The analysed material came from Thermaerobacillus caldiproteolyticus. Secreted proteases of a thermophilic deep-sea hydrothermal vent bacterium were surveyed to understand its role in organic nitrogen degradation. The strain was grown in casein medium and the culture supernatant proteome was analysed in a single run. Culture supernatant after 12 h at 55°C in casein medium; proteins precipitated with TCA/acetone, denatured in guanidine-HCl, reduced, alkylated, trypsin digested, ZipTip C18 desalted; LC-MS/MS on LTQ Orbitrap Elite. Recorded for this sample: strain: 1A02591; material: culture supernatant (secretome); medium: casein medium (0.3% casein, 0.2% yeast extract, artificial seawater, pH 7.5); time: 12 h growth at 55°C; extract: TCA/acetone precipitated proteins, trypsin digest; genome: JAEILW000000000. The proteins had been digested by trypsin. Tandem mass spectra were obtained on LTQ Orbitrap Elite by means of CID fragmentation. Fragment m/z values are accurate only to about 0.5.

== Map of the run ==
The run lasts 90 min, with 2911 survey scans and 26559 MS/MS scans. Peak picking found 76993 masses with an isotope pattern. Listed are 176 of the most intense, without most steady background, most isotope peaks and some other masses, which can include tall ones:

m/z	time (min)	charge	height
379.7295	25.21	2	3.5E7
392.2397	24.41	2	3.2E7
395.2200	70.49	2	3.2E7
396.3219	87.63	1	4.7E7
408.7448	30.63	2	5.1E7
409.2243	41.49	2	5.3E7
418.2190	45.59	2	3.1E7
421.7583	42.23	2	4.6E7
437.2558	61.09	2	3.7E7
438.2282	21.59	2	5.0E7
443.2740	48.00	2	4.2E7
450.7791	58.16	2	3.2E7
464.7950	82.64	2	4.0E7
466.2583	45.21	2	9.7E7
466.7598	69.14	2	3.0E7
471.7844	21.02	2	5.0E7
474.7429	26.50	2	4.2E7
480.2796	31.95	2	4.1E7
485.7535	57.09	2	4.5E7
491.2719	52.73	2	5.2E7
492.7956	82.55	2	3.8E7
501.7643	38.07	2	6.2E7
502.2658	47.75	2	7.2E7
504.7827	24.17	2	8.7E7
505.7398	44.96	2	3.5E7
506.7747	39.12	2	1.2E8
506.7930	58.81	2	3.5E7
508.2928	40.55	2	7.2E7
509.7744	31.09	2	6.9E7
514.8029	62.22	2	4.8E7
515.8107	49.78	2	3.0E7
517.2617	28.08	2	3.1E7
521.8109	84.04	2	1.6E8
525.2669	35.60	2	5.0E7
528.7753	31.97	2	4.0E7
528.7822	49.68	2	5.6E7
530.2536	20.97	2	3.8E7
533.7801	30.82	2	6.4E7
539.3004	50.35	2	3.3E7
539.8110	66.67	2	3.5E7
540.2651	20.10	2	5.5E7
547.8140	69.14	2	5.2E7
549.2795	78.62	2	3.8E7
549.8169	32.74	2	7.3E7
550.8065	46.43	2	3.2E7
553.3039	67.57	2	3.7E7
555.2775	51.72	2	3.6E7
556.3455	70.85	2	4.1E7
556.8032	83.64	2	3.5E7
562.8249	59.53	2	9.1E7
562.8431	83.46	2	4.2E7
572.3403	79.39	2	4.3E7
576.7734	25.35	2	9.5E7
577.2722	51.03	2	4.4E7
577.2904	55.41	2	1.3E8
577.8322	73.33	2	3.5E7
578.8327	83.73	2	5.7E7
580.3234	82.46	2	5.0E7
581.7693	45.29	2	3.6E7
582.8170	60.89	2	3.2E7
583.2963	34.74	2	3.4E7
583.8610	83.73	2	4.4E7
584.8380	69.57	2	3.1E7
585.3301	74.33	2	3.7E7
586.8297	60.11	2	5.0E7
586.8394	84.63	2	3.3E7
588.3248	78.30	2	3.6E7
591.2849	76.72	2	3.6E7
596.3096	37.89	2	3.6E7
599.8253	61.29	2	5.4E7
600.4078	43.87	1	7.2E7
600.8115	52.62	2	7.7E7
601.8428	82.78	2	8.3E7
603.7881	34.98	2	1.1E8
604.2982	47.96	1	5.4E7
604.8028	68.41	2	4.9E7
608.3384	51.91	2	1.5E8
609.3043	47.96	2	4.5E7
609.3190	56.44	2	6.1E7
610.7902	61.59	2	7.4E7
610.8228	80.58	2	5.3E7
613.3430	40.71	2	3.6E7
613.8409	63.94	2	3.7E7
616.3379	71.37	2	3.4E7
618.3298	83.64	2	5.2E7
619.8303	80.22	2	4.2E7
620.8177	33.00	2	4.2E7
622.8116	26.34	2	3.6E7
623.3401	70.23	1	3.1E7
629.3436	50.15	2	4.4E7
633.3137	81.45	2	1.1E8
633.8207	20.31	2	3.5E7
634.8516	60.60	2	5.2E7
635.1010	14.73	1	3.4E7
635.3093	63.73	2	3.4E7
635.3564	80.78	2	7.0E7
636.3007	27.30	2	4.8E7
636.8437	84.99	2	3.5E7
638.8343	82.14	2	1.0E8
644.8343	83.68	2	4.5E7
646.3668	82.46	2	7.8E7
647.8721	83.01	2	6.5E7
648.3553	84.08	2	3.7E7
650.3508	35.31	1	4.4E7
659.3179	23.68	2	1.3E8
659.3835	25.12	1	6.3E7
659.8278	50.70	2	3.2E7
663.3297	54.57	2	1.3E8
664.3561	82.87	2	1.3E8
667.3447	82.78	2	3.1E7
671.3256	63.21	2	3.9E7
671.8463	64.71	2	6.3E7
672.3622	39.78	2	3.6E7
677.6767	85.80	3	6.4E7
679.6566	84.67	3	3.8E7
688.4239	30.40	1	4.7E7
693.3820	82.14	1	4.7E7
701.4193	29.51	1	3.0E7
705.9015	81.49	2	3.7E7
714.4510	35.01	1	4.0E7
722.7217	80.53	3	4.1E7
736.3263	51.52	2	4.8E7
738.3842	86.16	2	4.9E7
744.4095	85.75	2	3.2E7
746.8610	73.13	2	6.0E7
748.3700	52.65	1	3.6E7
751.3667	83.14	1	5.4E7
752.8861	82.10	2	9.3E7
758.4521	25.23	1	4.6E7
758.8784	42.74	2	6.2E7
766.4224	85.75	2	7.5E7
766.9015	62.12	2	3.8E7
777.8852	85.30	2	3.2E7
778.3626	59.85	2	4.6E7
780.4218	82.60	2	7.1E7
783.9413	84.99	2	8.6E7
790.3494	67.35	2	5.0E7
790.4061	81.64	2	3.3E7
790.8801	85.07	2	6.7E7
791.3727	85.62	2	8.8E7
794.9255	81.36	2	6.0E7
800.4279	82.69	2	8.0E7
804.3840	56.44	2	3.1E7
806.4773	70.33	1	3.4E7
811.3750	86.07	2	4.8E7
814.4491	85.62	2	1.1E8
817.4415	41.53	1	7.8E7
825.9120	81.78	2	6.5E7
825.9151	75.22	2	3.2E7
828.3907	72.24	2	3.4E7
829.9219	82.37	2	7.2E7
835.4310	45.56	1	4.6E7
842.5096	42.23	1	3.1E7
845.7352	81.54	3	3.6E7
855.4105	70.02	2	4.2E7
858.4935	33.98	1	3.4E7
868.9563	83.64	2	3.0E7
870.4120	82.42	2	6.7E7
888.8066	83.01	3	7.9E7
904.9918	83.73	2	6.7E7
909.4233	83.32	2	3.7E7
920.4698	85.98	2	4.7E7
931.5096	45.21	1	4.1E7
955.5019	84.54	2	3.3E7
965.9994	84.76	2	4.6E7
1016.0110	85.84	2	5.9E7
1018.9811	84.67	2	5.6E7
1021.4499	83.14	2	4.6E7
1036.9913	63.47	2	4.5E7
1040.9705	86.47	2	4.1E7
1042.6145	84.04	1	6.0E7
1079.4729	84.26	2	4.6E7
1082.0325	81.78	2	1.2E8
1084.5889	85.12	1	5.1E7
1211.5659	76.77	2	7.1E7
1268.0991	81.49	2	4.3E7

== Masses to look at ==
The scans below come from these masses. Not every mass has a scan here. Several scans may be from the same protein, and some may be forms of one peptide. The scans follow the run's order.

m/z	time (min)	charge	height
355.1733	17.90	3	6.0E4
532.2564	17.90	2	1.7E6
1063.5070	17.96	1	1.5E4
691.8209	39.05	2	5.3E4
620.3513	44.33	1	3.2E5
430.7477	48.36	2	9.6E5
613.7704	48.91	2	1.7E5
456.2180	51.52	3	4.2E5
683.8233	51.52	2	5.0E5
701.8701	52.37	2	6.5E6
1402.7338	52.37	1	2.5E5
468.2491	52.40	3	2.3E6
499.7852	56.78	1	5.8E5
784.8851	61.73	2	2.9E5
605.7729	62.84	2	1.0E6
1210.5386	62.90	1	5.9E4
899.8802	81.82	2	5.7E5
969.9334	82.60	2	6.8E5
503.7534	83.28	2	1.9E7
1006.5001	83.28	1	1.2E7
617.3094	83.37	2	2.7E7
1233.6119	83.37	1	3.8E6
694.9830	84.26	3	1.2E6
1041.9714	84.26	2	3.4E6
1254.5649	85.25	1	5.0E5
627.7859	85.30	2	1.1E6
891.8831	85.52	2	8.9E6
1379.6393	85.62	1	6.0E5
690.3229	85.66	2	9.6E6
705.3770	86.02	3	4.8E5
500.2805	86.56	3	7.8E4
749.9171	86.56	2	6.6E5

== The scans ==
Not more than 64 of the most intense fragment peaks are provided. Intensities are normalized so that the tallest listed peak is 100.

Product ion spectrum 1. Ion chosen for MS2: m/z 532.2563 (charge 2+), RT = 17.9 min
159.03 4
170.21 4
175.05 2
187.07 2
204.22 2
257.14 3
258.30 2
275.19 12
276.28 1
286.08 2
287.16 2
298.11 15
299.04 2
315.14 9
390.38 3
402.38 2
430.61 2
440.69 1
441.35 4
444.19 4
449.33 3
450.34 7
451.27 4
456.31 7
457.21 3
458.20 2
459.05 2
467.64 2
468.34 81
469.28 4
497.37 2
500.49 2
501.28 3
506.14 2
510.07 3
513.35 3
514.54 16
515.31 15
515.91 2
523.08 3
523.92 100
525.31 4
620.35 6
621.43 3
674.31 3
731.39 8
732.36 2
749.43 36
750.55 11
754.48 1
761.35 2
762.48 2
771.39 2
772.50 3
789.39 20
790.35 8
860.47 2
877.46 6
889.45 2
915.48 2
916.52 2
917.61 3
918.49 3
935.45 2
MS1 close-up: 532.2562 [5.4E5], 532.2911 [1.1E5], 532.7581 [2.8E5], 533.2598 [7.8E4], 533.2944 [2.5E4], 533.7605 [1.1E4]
Assigned peaks:
y2 275.19
y3 390.38
y5 620.35
y6 749.43
y7 877.46
b2 315.14
b3 444.19
b5 674.31
b6 789.39
y2-H2O 257.14
y4-H2O 501.28
y6-H2O 731.39
b2-NH3 298.11
a6 761.35
a7 889.45
y5+i 621.43
y6+i 750.55
b6+i 790.35
Call: WQETEDKK
Reliability: 0.99
From: Coproheme decarboxylase (chdC, A0A7W0BZF9, Thermaerobacillus caldiproteolyticus)

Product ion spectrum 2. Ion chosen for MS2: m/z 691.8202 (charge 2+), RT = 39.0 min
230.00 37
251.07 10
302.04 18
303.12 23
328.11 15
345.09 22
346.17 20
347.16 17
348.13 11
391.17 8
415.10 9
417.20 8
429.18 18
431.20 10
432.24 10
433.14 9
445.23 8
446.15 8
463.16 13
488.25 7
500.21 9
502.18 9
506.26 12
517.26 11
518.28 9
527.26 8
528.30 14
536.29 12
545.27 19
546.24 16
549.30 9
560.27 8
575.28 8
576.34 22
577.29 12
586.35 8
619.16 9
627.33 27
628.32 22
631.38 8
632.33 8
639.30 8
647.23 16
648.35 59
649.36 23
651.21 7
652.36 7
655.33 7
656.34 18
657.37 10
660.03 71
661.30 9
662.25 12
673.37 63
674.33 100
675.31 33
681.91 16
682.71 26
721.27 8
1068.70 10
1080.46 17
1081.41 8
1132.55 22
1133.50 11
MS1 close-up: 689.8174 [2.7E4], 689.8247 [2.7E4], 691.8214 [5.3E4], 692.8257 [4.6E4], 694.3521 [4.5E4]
Assigned peaks:
y2 303.12
y5 662.25
y8 1132.55
b2 251.07
b5 721.27
b8 1080.46
parent-H2O^2 682.71
b8+i 1081.41
y8+i 1133.50
Call: HIC[+57.0215]FYPM[+15.9949]DKR
Reliability: 0.85
From: Coproheme decarboxylase (chdC, A0A7W0BZF9, Thermaerobacillus caldiproteolyticus)

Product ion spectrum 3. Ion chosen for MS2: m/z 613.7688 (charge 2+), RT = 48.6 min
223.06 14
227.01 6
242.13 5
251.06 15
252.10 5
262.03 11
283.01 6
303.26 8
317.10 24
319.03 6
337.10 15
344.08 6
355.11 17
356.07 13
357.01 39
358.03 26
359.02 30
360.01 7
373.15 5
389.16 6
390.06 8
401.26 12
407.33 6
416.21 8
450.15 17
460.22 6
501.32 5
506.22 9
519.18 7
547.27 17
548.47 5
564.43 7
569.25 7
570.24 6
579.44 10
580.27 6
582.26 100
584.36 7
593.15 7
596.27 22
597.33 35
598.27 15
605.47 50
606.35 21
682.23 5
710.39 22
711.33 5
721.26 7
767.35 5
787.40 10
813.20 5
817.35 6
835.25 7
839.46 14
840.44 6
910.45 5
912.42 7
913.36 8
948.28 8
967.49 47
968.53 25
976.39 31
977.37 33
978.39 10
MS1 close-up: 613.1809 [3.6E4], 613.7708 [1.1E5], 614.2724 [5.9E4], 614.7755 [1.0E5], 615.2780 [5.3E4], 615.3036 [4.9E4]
Against scan 2, this peptide measures about 156.10 Da lighter. Recurring here: scan 2's b2 and b5. Shifted by that mass: scan 2's y5 to 506.22 (y4 here), y8 to 976.39 (y7 here).
Assigned peaks:
y2 262.03
y4 506.22
y7 976.39
b2 251.06
b5 721.26
a2 223.06
Call: HIC[+57.0215]FYPM[+15.9949]DK
Reliability: 0.75
From: Coproheme decarboxylase (chdC, A0A7W0BZF9, Thermaerobacillus caldiproteolyticus), if the peptide is right

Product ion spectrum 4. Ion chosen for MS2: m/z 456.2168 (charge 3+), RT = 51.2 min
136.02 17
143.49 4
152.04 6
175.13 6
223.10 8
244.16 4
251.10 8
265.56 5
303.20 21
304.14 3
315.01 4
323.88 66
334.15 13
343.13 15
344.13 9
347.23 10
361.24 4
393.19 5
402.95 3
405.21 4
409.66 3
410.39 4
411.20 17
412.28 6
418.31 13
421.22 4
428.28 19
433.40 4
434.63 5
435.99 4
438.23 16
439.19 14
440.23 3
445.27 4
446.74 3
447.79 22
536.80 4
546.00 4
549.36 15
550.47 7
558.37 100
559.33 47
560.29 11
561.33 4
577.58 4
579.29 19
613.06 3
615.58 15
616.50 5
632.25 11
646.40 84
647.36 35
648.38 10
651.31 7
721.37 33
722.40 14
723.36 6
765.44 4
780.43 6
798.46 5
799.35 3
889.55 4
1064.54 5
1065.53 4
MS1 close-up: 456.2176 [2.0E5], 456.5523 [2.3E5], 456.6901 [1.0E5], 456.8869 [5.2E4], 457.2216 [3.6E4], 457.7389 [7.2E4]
Against scan 2, this peptide measures about 16.00 Da lighter. Recurring here: scan 2's b2, b5 and y2. Shifted by that mass: scan 2's b8 to 1064.54, y5 to 646.40.
Assigned peaks:
y1 175.13
y2 303.20
y3 418.31
y4 549.36
y5 646.40
y5^2 323.88
y9^2 615.58
b2 251.10
b3 411.20
b4 558.37
b5 721.37
b5^2 361.24
b6^2 409.66
b8 1064.54
b3-H2O 393.19
imm. Y 136.02
b3+i 412.28
y4+i 550.47
b4+i 559.33
y5+i 647.36
b5+i 722.40
b8+i 1065.53
Call: HIC[+57.0215]FYPMDKR
Reliability: 0.99
From: Coproheme decarboxylase (chdC, A0A7W0BZF9, Thermaerobacillus caldiproteolyticus)

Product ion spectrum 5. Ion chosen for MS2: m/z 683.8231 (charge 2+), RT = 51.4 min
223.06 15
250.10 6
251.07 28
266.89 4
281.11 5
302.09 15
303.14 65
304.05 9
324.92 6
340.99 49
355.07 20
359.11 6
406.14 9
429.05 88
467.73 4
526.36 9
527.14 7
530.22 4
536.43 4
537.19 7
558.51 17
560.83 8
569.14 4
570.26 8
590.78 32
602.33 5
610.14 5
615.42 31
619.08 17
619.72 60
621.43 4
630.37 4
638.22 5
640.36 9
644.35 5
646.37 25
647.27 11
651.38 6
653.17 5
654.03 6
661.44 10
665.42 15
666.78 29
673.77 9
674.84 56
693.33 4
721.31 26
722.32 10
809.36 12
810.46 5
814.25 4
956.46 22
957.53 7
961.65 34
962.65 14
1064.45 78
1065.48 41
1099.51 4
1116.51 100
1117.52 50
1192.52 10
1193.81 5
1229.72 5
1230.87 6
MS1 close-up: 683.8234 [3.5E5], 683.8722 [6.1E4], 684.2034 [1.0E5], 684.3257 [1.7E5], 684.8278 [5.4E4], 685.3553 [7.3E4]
Same neutral mass as scan 4, in a different charge state and at about the same time. The peaks in common include scan 4's b2, b5, b8, y2, y5 and y9^2.
Assigned peaks:
y2 303.14
y5 646.37
y6 809.36
y7 956.46
y8 1116.51
y9 1229.72
y9^2 615.42
b2 251.07
b5 721.31
b8 1064.45
b9 1192.52
y8-NH3 1099.51
a2 223.06
a4 530.22
a5 693.33
parent-H2O^2 674.84
y5+i 647.27
b5+i 722.32
y6+i 810.46
y7+i 957.53
b8+i 1065.48
y8+i 1117.52
Call: HIC[+57.0215]FYPMDKR
Reliability: 0.99
From: Coproheme decarboxylase (chdC, A0A7W0BZF9, Thermaerobacillus caldiproteolyticus)

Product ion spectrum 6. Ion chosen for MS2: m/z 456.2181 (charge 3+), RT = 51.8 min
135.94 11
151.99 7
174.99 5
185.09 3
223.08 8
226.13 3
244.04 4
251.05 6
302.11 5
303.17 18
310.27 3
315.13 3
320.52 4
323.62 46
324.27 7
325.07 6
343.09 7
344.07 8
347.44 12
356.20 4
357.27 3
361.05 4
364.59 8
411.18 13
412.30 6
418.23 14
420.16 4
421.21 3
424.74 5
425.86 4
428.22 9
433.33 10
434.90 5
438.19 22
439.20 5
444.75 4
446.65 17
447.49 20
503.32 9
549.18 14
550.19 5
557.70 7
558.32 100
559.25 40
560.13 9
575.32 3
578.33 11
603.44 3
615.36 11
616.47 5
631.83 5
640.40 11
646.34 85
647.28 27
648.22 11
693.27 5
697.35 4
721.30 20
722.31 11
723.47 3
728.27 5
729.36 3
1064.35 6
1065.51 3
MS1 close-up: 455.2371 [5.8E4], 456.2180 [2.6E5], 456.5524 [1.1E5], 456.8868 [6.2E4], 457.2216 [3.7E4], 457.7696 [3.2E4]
The same neutral mass as scan 5, at another charge and at about the same time. The peaks in common include that scan's b2, b5, b8, y2, y5 and y9^2.
Assigned peaks:
y2 303.17
y3 418.23
y4 549.18
y5 646.34
y5^2 323.62
y9^2 615.36
b2 251.05
b3 411.18
b4 558.32
b5 721.30
b5^2 361.05
b8 1064.35
a2 223.08
imm. Y 135.94
y4+i 550.19
b4+i 559.25
y5+i 647.28
b5+i 722.31
b8+i 1065.51
Call: HIC[+57.0215]FYPMDKR
Reliability: 0.99
From: Coproheme decarboxylase (chdC, A0A7W0BZF9, Thermaerobacillus caldiproteolyticus)

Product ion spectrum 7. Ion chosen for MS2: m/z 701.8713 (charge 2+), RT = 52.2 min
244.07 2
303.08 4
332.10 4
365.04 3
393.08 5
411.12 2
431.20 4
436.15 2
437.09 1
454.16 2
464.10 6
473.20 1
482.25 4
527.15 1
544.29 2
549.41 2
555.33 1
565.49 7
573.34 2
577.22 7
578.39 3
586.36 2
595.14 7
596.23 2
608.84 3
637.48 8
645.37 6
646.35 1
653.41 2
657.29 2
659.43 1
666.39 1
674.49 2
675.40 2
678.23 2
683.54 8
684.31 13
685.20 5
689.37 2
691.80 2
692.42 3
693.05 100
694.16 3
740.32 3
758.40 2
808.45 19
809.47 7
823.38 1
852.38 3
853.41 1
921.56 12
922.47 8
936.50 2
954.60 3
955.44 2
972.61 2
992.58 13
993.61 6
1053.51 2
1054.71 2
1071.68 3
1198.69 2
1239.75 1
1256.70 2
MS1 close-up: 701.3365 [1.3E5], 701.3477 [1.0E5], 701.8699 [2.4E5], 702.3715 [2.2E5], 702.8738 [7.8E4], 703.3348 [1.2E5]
Assigned peaks:
y3 332.10
y4 431.20
y6 645.37
y7 808.45
y8 921.56
y9 992.58
y10^2 565.49
y11^2 608.84
y12^2 637.48
b4 411.12
b5 482.25
b6 595.14
b10 1071.68
b4-H2O 393.08
b5-H2O 464.10
b6-H2O 577.22
b7-H2O 740.32
b9-H2O 954.60
b10-H2O 1053.51
parent-H2O^2 693.05
b6-H2O+i 578.39
b6+i 596.23
y6+i 646.35
y7+i 809.47
y8+i 922.47
b9-H2O+i 955.44
y9+i 993.61
b10-H2O+i 1054.71
Call: EGSHAIYTIVGQK
Reliability: 0.99
From: Coproheme decarboxylase (chdC, A0A7W0BZF9, Thermaerobacillus caldiproteolyticus)

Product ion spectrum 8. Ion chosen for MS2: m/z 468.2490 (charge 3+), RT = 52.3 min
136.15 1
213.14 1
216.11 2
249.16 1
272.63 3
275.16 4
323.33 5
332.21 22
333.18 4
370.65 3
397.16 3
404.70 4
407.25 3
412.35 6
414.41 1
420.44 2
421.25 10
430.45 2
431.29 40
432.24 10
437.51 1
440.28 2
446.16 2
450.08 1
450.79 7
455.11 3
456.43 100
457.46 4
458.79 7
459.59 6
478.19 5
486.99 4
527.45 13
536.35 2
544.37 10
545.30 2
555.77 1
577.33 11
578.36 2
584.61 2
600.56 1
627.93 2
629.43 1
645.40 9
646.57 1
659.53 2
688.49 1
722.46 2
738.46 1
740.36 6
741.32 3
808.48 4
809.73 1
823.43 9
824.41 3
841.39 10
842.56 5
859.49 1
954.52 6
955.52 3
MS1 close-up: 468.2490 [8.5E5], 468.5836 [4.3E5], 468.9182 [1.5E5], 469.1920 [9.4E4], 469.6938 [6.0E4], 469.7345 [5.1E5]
Same neutral mass as scan 7, at another charge and at about the same time. Recurring here: scan 7's y3, y4, y6 and y7.
Assigned peaks:
y2 275.16
y3 332.21
y4 431.29
y4^2 216.11
y5 544.37
y6 645.40
y6^2 323.33
y7 808.48
y7^2 404.70
b9^2 486.99
b10^2 536.35
b6-H2O 577.33
b7-H2O 740.36
b7-H2O^2 370.65
b8-H2O 841.39
b8-H2O^2 421.25
b9-H2O 954.52
b10-H2O^2 527.45
y4+i 432.24
y5+i 545.30
b6-H2O+i 578.36
y6+i 646.57
b7-H2O+i 741.32
b8-H2O+i 842.56
b9-H2O+i 955.52
Call: EGSHAIYTIVGQK
Reliability: 0.99
From: Coproheme decarboxylase (chdC, A0A7W0BZF9, Thermaerobacillus caldiproteolyticus)

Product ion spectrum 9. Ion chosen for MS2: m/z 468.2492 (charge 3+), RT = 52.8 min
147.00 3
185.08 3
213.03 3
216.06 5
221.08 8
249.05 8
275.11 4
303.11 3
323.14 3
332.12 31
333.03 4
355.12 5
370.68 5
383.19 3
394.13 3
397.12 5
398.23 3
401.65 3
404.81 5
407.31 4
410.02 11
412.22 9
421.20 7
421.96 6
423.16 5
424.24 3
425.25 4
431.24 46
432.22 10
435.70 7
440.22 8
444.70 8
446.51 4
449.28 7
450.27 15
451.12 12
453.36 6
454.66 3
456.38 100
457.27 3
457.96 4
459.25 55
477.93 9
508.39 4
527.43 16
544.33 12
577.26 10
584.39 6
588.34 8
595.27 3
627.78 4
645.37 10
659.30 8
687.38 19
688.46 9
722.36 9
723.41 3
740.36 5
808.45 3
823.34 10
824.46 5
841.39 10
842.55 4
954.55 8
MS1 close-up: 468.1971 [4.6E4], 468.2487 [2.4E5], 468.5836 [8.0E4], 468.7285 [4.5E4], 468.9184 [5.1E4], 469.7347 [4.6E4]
The same precursor as scan 8. Recurring here: scan 8's y2, y3, y4, y5, y6, y6^2, y7 and y7^2.
Assigned peaks:
y1 147.00
y2 275.11
y3 332.12
y4 431.24
y5 544.33
y6 645.37
y6^2 323.14
y7 808.45
y7^2 404.81
b6 595.27
b6-H2O 577.26
b7-H2O 740.36
b8-H2O 841.39
b9-H2O^2 477.93
b10-H2O^2 or y5-NH3 527.43
y4+i 432.22
b8-H2O+i 842.55
Call: EGSHAIYTIVGQK
Reliability: 0.99
From: Coproheme decarboxylase (chdC, A0A7W0BZF9, Thermaerobacillus caldiproteolyticus)

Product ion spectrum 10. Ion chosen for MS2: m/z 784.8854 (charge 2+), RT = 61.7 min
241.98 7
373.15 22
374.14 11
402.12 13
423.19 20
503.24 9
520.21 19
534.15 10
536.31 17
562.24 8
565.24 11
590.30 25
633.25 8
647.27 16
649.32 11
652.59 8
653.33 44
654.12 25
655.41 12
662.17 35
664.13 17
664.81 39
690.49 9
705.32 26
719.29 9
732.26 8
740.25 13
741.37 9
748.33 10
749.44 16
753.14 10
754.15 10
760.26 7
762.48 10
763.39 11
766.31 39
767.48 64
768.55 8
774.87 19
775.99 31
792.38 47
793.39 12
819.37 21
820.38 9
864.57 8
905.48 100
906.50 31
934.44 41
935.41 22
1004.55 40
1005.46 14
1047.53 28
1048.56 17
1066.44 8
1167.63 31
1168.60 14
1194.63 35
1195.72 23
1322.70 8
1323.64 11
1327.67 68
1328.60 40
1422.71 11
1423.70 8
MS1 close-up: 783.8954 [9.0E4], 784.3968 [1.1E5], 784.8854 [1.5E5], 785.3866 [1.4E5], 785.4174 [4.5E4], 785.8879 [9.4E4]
Assigned peaks:
y4 503.24
y5 590.30
y6 705.32
y7 792.38
y8 905.48
y9 1004.55
y10 1167.63
y11 1327.67
y11^2 664.81
b2 241.98
b3 402.12
b4 565.24
b7 864.57
b9 1066.44
b11 1323.64
b12 1422.71
b5-NH3 647.27
b6-NH3 760.26
a6 749.44
parent-H2O^2 775.99
y7+i 793.39
y8+i 906.50
y9+i 1005.46
y10+i 1168.60
y11+i 1328.60
b12+i 1423.70
Call: LQC[+57.0215]YVLSDSEQVK
Reliability: 0.99
From: Acyl-CoA thioester hydrolase (HNR31_002607, A0A7W0BZ93, Thermaerobacillus caldiproteolyticus)

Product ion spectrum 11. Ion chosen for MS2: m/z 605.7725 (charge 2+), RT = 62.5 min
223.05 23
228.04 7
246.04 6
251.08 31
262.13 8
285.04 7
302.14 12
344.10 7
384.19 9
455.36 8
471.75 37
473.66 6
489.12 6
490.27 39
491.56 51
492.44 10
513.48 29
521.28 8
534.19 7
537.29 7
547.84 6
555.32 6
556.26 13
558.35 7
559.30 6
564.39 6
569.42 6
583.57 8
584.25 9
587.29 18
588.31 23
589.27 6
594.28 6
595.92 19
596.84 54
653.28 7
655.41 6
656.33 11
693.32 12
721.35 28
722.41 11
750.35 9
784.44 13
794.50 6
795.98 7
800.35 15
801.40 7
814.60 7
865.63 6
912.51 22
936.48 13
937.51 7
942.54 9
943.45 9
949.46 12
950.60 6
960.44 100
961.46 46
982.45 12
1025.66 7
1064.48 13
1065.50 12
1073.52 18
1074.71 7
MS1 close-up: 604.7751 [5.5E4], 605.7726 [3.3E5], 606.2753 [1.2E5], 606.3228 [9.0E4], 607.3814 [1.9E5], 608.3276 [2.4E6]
Against scan 4, the neutral mass is about 156.10 Da lighter. Recurring here: that scan's b2, b4, b5 and b8. Shifted by that mass, divided by the ion's charge: scan 4's y3 to 262.13 (y2 here), y5 to 490.27 (y4 here), y9^2 to 537.29 (y8^2 here).
Assigned peaks:
y2 262.13
y4 490.27
y5 653.28
y6 800.35
y7 960.44
y8 1073.52
y8^2 537.29
b2 251.08
b4 558.35
b5 721.35
b7 949.46
b8 1064.48
y7-H2O^2 471.75
a2 223.05
a5 693.32
parent-H2O^2 596.84
b5+i 722.41
b7+i 950.60
y7+i 961.46
y8+i 1074.71
Call: HIC[+57.0215]FYPMDK
Reliability: 0.99
From: Coproheme decarboxylase (chdC, A0A7W0BZF9, Thermaerobacillus caldiproteolyticus)

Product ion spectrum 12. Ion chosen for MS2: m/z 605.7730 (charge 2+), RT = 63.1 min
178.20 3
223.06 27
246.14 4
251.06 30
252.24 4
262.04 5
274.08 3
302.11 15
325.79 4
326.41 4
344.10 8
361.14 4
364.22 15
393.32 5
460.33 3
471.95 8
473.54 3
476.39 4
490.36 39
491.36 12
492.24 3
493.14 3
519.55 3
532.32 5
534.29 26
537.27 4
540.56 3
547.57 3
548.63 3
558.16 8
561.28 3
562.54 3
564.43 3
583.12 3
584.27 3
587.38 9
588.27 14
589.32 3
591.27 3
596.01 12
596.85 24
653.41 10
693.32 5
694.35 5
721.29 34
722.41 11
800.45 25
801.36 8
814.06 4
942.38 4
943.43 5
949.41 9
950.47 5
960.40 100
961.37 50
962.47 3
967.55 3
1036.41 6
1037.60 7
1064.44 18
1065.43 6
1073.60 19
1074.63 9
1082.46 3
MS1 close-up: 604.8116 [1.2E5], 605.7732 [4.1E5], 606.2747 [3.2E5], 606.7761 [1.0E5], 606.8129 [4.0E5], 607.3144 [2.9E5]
The same precursor as scan 11. Shared peaks include scan 11's b8, y2, y4, y5, y6, y7, y8 and y8^2.
Assigned peaks:
y2 262.04
y4 490.36
y5 653.41
y6 800.45
y7 960.40
y8 1073.60
y8^2 537.27
b2 251.06
b4 558.16
b5 721.29
b7 949.41
b8 1064.44
y7-H2O 942.38
y7-NH3 943.43
y7-H2O^2 471.95
a2 223.06
a5 693.32
a8 1036.41
parent-H2O^2 596.85
y4+i 491.36
b5+i 722.41
y6+i 801.36
b7+i 950.47
y7+i 961.37
b8+i 1065.43
y8+i 1074.63
Call: HIC[+57.0215]FYPMDK
Reliability: 0.99
From: Coproheme decarboxylase (chdC, A0A7W0BZF9, Thermaerobacillus caldiproteolyticus)

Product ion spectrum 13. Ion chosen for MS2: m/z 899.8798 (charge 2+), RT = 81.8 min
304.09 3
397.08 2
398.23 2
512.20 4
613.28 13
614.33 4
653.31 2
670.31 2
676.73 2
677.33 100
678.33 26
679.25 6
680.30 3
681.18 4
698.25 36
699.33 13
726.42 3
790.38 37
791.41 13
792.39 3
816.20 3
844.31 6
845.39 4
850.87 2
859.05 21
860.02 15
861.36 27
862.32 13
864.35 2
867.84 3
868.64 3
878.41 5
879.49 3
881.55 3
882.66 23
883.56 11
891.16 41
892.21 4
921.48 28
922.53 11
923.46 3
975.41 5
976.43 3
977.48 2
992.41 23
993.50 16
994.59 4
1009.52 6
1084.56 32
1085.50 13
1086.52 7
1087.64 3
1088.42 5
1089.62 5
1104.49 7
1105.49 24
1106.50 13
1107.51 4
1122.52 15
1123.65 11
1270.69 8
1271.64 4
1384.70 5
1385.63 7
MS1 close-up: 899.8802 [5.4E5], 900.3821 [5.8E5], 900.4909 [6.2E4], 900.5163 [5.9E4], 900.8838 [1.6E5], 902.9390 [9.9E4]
Assigned peaks:
y2 304.09
y5 677.33
y6 790.38
y7 921.48
y8 1084.56
y9 1270.69
y10 1384.70
b7 878.41
b8 1009.52
b9 1122.52
b4-NH3 398.23
b5-NH3 512.20
b6-NH3 698.25
b7-NH3 861.36
b8-NH3 992.41
b9-H2O 1104.49
b9-NH3 1105.49
parent-H2O^2 891.16
y5+i 678.33
b6-NH3+i 699.33
y6+i 791.41
b7-NH3+i 862.32
b7+i 879.49
y7+i 922.53
b8-NH3+i 993.50
y8+i 1085.50
b9-NH3+i 1106.50
b9+i 1123.65
y9+i 1271.64
Call: QGNDNWYMLPM[+15.9949]EER
Reliability: 0.99
From: Coproheme decarboxylase (chdC, A0A7W0BZF9, Thermaerobacillus caldiproteolyticus)

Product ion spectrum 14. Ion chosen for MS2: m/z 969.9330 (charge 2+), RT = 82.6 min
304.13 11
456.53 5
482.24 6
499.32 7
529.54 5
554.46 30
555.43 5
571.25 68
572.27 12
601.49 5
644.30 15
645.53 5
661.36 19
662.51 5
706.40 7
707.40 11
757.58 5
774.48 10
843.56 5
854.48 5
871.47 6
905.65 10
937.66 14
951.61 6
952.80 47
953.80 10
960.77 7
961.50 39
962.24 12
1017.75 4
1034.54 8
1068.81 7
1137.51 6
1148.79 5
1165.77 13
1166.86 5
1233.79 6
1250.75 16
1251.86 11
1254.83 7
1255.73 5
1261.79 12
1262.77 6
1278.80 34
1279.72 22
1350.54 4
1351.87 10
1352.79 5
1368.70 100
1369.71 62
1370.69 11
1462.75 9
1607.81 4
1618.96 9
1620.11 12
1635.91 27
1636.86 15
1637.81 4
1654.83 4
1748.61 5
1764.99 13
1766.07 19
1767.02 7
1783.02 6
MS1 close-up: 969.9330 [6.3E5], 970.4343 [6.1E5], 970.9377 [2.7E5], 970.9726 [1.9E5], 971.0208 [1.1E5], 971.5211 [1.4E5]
Assigned peaks:
y2 304.13
y5 661.36
y6 774.48
y7 905.65
y8 1068.81
y9 1254.83
y10 1368.70
y13 1654.83
y14 1783.02
b4 456.53
b5 571.25
b7 871.47
b8 1034.54
b9 1165.77
b10 1278.80
b13 1635.91
b14 1764.99
y5-NH3 644.30
y6-NH3 757.58
b5-NH3 554.46
b7-NH3 854.48
b8-NH3 1017.75
b10-NH3 1261.79
b13-NH3 1618.96
a7 843.56
a10 1250.75
a13 1607.81
b5-NH3+i 555.43
b5+i 572.27
y5+i 662.51
b9+i 1166.86
y9+i 1255.73
b10-NH3+i 1262.77
b10+i 1279.72
y10+i 1369.71
b13+i 1636.86
Call: RQGNDNWYMLPMEER
Reliability: 0.99
From: Coproheme decarboxylase (chdC, A0A7W0BZF9, Thermaerobacillus caldiproteolyticus)

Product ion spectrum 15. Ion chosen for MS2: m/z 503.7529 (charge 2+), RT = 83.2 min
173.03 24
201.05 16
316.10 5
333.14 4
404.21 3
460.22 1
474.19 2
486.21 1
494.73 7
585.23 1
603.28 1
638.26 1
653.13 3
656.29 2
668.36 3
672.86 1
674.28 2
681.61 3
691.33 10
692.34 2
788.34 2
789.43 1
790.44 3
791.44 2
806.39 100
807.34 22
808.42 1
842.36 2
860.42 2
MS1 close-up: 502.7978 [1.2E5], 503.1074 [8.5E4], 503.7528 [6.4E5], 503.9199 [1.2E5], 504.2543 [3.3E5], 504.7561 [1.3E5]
Assigned peaks:
y2 333.14
y3 404.21
y5 691.33
y6 806.39
b2 201.05
b5 603.28
b5-H2O 585.23
b6-H2O 656.29
b7-H2O 842.36
a2 173.03
parent-H2O^2 494.73
y5+i 692.34
y6+i 807.34
Call: SIDWTAWK
Reliability: 0.99
From: Coproheme decarboxylase (chdC, A0A7W0BZF9, Thermaerobacillus caldiproteolyticus)

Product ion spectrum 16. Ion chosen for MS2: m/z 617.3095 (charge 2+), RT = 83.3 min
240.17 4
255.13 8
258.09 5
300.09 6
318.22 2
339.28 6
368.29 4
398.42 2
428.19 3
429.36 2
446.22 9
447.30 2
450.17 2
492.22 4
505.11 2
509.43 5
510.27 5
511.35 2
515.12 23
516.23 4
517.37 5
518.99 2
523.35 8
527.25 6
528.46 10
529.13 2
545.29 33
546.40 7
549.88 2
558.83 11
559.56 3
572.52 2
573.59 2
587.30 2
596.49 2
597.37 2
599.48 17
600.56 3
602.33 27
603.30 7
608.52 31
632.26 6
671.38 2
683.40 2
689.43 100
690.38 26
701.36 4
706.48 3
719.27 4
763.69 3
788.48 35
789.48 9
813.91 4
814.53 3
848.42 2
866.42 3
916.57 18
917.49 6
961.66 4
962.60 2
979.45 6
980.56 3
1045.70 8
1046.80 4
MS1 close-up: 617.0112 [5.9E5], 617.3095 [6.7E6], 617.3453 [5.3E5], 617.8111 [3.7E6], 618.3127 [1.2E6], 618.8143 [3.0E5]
Assigned peaks:
y2 255.13
y3 368.29
y5 602.33
y6 689.43
y7 788.48
y8 916.57
y9 1045.70
y9^2 523.35
b3 318.22
b4 446.22
b5 545.29
b6 632.26
b7 719.27
b8 866.42
b9 979.45
b10^2 558.83
y6-H2O 671.38
b3-H2O 300.09
b4-H2O 428.19
b5-H2O 527.25
b7-H2O 701.36
b8-H2O 848.42
parent-H2O^2 608.52
b4+i 447.30
b5+i 546.40
y5+i 603.30
y6+i 690.38
y7+i 789.48
y8+i 917.49
b9+i 980.56
y9+i 1046.80
Call: STEQVSSFLHV
Reliability: 0.99
From: Coproheme decarboxylase (chdC, A0A7W0BZF9, Thermaerobacillus caldiproteolyticus)

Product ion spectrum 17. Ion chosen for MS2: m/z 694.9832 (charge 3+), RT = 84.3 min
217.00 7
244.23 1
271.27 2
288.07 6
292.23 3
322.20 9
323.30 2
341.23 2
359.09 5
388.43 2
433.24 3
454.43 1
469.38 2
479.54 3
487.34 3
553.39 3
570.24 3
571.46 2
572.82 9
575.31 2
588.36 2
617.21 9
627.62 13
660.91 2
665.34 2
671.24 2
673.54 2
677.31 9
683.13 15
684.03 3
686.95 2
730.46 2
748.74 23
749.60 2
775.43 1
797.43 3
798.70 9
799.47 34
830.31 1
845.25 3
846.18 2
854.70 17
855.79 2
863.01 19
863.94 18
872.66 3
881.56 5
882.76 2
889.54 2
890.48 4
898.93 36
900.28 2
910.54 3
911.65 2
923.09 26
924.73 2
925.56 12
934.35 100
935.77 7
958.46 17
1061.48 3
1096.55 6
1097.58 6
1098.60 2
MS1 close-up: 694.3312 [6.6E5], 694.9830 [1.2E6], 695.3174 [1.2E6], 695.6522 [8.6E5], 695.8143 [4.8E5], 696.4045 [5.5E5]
Assigned peaks:
y2 322.20
y9^2 627.62
y11^2 748.74
y12^2 798.70
y13^2 863.01
y15^2 934.35
b2 217.00
b3 288.07
b4 359.09
b5 487.34
b15^2 881.56
y14-H2O^2 889.54
b6-H2O 570.24
Call: SEAAQTLEGWYC[+57.0215]LHDFR
Reliability: 0.99
From: Coproheme decarboxylase (chdC, A0A7W0BZF9, Thermaerobacillus caldiproteolyticus)

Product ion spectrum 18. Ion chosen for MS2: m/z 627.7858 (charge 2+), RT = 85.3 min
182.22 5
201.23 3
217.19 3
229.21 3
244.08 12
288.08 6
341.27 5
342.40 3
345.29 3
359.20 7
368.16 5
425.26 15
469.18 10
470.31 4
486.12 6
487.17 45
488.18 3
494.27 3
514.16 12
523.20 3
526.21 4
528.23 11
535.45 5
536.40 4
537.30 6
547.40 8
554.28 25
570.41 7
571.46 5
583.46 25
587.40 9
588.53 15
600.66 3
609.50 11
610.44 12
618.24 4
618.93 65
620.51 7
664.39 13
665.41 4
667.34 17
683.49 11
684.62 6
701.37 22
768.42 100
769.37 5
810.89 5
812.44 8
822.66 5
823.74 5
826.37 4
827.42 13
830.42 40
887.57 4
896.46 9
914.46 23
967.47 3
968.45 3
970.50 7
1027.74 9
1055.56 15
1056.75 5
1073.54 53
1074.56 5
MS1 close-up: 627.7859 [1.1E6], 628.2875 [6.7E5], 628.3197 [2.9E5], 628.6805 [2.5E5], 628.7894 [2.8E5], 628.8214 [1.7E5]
Compared with scan 17, the neutral mass is about 828.37 Da lighter. Shared peaks include that scan's b2, b3, b4 and b5.
Assigned peaks:
y1 182.22
y2 368.16
y3 425.26
y4 554.28
y5 667.34
y6 768.42
y7 896.46
y8 967.47
b2 217.19
b3 288.08
b4 359.20
b5 487.17
b7 701.37
b8 830.42
b9 887.57
b10 1073.54
b4-H2O 341.27
b5-H2O 469.18
b6-H2O 570.41
b8-H2O 812.44
b10-H2O 1055.56
parent-H2O^2 618.93
b5+i 488.18
y6+i 769.37
b10-H2O+i 1056.75
b10+i 1074.56
Call: SEAAQTLEGWY
Reliability: 0.99
From: Coproheme decarboxylase (chdC, A0A7W0BZF9, Thermaerobacillus caldiproteolyticus)

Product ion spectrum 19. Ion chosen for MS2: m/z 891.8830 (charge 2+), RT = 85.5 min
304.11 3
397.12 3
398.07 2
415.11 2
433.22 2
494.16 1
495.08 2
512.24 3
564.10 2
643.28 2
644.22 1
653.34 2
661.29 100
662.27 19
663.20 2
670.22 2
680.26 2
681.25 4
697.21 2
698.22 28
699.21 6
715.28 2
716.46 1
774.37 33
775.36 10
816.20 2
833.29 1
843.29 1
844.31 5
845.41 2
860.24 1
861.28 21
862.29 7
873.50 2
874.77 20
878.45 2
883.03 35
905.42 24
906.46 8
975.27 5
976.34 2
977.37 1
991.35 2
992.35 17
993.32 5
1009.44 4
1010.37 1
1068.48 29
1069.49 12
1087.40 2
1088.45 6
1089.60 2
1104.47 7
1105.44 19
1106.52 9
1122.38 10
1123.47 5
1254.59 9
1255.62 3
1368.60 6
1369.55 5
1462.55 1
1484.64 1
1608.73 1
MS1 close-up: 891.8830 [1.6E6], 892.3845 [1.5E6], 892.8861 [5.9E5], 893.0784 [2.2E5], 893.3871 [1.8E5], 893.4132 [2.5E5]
Compared with scan 13, this peptide measures about 15.99 Da lighter. The peaks in common include scan 13's b7, b8, b9 and y2. Shifted by that mass: scan 13's y5 to 661.29, y6 to 774.37, y7 to 905.42, y8 to 1068.48, y9 to 1254.59.
Assigned peaks:
y2 304.11
y3 433.22
y5 661.29
y6 774.37
y7 905.42
y8 1068.48
y9 1254.59
y10 1368.60
b6 715.28
b7 878.45
b8 1009.44
b9 1122.38
y5-H2O 643.28
b4-H2O 397.12
b5-NH3 512.24
b6-NH3 698.22
b7-NH3 861.28
b8-H2O 991.35
b8-NH3 992.35
b9-H2O 1104.47
b9-NH3 1105.44
b12-NH3 1462.55
parent-H2O^2 883.03
y5+i 662.27
b6-NH3+i 699.21
y6+i 775.36
b7-NH3+i 862.29
y7+i 906.46
b8-NH3+i 993.32
b8+i 1010.37
y8+i 1069.49
b9-NH3+i 1106.52
b9+i 1123.47
y9+i 1255.62
y10+i 1369.55
Call: QGNDNWYMLPMEER
Reliability: 0.99
From: Coproheme decarboxylase (chdC, A0A7W0BZF9, Thermaerobacillus caldiproteolyticus)

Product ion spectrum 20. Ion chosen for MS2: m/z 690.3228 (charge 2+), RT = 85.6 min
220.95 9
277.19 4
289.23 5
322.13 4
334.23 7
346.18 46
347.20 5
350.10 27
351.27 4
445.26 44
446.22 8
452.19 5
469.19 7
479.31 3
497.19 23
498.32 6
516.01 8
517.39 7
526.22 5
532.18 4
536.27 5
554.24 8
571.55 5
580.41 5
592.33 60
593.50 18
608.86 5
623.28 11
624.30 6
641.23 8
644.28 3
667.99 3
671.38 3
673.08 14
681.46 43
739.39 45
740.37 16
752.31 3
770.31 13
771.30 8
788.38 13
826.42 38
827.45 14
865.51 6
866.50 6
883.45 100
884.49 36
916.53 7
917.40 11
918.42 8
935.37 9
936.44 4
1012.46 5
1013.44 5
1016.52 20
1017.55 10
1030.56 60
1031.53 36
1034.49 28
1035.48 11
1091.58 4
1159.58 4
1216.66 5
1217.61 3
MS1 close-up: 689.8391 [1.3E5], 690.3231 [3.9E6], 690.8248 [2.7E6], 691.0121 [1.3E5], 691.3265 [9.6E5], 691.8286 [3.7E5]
Assigned peaks:
y2 289.23
y3 346.18
y4 445.26
y5 592.33
y6 739.39
y7 826.42
y8 883.45
y9 1030.56
y10 1159.58
y10^2 580.41
y11 1216.66
y11^2 608.86
b2 220.95
b3 350.10
b4 497.19
b5 554.24
b6 641.23
b7 788.38
b8 935.37
b9 1034.49
b10 1091.58
y8-H2O 865.51
y8-NH3 866.50
y9-H2O 1012.46
y9-NH3 1013.44
b4-H2O 479.31
b5-H2O 536.27
b6-H2O 623.28
b7-H2O 770.31
b8-H2O 917.40
b9-H2O 1016.52
a3 322.13
a4 469.19
a5 526.22
parent-H2O^2 681.46
b3+i 351.27
y4+i 446.22
b4+i 498.32
y5+i 593.50
b6-H2O+i 624.30
y6+i 740.37
b7-H2O+i 771.30
y7+i 827.45
y8+i 884.49
b8+i 936.44
b9-H2O+i 1017.55
y9+i 1031.53
b9+i 1035.48
y11+i 1217.61
Call: YGEFGSFFVGNR
Reliability: 0.99
From: Coproheme decarboxylase (chdC, A0A7W0BZF9, Thermaerobacillus caldiproteolyticus)

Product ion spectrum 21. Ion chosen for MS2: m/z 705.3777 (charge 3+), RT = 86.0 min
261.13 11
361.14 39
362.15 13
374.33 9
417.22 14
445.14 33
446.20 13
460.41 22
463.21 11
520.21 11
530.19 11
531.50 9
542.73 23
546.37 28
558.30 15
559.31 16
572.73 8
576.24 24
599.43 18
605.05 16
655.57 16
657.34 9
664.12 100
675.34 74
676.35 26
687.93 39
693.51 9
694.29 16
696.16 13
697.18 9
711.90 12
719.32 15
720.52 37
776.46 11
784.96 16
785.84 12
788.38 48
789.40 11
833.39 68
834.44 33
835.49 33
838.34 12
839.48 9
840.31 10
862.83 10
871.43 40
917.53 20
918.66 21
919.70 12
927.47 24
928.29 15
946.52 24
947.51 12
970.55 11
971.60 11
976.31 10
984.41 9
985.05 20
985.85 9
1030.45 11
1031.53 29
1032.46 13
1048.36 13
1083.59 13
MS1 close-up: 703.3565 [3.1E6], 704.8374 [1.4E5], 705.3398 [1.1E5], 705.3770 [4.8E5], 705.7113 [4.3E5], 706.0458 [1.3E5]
Assigned peaks:
y2 261.13
y3 374.33
y4 445.14
y5 546.37
y6 675.34
y7 788.38
y8 917.53
y9 1031.53
y10^2 572.73
b8 970.55
b9 1083.59
b10^2 599.43
b11^2 664.12
b12^2 720.52
b13^2 784.96
b15^2 871.43
b16^2 927.47
b17^2 984.41
y6-H2O 657.34
y4+i 446.20
y6+i 676.35
y7+i 789.40
y9+i 1032.46
Call: ILRPTMEELNEIETALNK
Reliability: 0.99
From: Coproheme decarboxylase (chdC, A0A7W0BZF9, Thermaerobacillus caldiproteolyticus)

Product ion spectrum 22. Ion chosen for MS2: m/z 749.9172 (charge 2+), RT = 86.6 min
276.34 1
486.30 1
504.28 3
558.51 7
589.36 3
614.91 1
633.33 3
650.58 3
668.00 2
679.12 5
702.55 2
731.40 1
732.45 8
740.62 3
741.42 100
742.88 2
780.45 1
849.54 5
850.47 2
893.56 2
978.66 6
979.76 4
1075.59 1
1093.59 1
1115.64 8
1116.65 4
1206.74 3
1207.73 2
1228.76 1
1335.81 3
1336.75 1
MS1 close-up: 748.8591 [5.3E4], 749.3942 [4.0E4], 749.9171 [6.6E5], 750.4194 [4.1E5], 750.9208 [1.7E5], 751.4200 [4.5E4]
Assigned peaks:
y5 589.36
y7 849.54
y8 978.66
y9 1115.64
y9^2 558.51
y11^2 650.58
b5-NH3 504.28
b6-NH3 633.33
b7-NH3 780.45
b10-NH3 1093.59
b11-NH3 1206.74
b12-NH3 1335.81
y7+i 850.47
y8+i 979.76
y9+i 1116.65
b11-NH3+i 1207.73
b12-NH3+i 1336.75
Call: QAAIHEFLSLIEK
Reliability: 0.99
From: Coproheme decarboxylase (chdC, A0A7W0BZF9, Thermaerobacillus caldiproteolyticus)

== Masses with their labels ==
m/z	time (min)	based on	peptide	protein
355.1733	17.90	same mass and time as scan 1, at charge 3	WQETEDKK	chdC
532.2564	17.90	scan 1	WQETEDKK	chdC
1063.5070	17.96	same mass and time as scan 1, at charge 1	WQETEDKK	chdC
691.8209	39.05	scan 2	HIC[+57.0215]FYPM[+15.9949]DKR	chdC
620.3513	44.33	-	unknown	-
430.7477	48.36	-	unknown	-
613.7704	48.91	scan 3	HIC[+57.0215]FYPM[+15.9949]DK (uncertain)	chdC, if the peptide is right
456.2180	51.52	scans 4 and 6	HIC[+57.0215]FYPMDKR	chdC
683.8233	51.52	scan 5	HIC[+57.0215]FYPMDKR	chdC
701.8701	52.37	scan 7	EGSHAIYTIVGQK	chdC
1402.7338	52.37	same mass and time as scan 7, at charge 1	EGSHAIYTIVGQK	chdC
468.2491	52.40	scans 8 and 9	EGSHAIYTIVGQK	chdC
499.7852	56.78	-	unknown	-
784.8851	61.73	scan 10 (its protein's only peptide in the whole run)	LQC[+57.0215]YVLSDSEQVK	Acyl-CoA thioester hydrolase (A0A7W0BZ93) (rests on one peptide)
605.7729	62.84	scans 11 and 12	HIC[+57.0215]FYPMDK	chdC
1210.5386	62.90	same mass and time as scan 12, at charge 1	HIC[+57.0215]FYPMDK	chdC
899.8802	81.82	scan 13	QGNDNWYMLPM[+15.9949]EER	chdC
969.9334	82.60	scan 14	RQGNDNWYMLPMEER	chdC
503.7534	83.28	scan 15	SIDWTAWK	chdC
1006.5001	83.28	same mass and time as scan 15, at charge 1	SIDWTAWK	chdC
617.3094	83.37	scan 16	STEQVSSFLHV	chdC
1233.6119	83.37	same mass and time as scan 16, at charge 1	STEQVSSFLHV	chdC
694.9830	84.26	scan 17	SEAAQTLEGWYC[+57.0215]LHDFR	chdC
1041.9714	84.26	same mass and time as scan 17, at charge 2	SEAAQTLEGWYC[+57.0215]LHDFR	chdC
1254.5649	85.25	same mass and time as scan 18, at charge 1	SEAAQTLEGWY	chdC
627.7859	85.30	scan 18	SEAAQTLEGWY	chdC
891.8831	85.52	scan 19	QGNDNWYMLPMEER	chdC
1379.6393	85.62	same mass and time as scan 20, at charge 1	YGEFGSFFVGNR	chdC
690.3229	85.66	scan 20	YGEFGSFFVGNR	chdC
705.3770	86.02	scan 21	ILRPTMEELNEIETALNK	chdC
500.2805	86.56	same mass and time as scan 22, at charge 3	QAAIHEFLSLIEK	chdC
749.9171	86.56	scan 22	QAAIHEFLSLIEK	chdC

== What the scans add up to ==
- Scans 1, 2, 4, 5, 6, 7, 8, 9, 11, 12, 13, 14, 15, 16, 17, 18, 19, 20, 21 and 22: 13 peptides of Coproheme decarboxylase (chdC, A0A7W0BZF9, Thermaerobacillus caldiproteolyticus). These scans cover residues 2-26, 34-67, 74-91, 140-164, 225-236 and 238-248 of its 248 residues. Scan 3 may belong here too.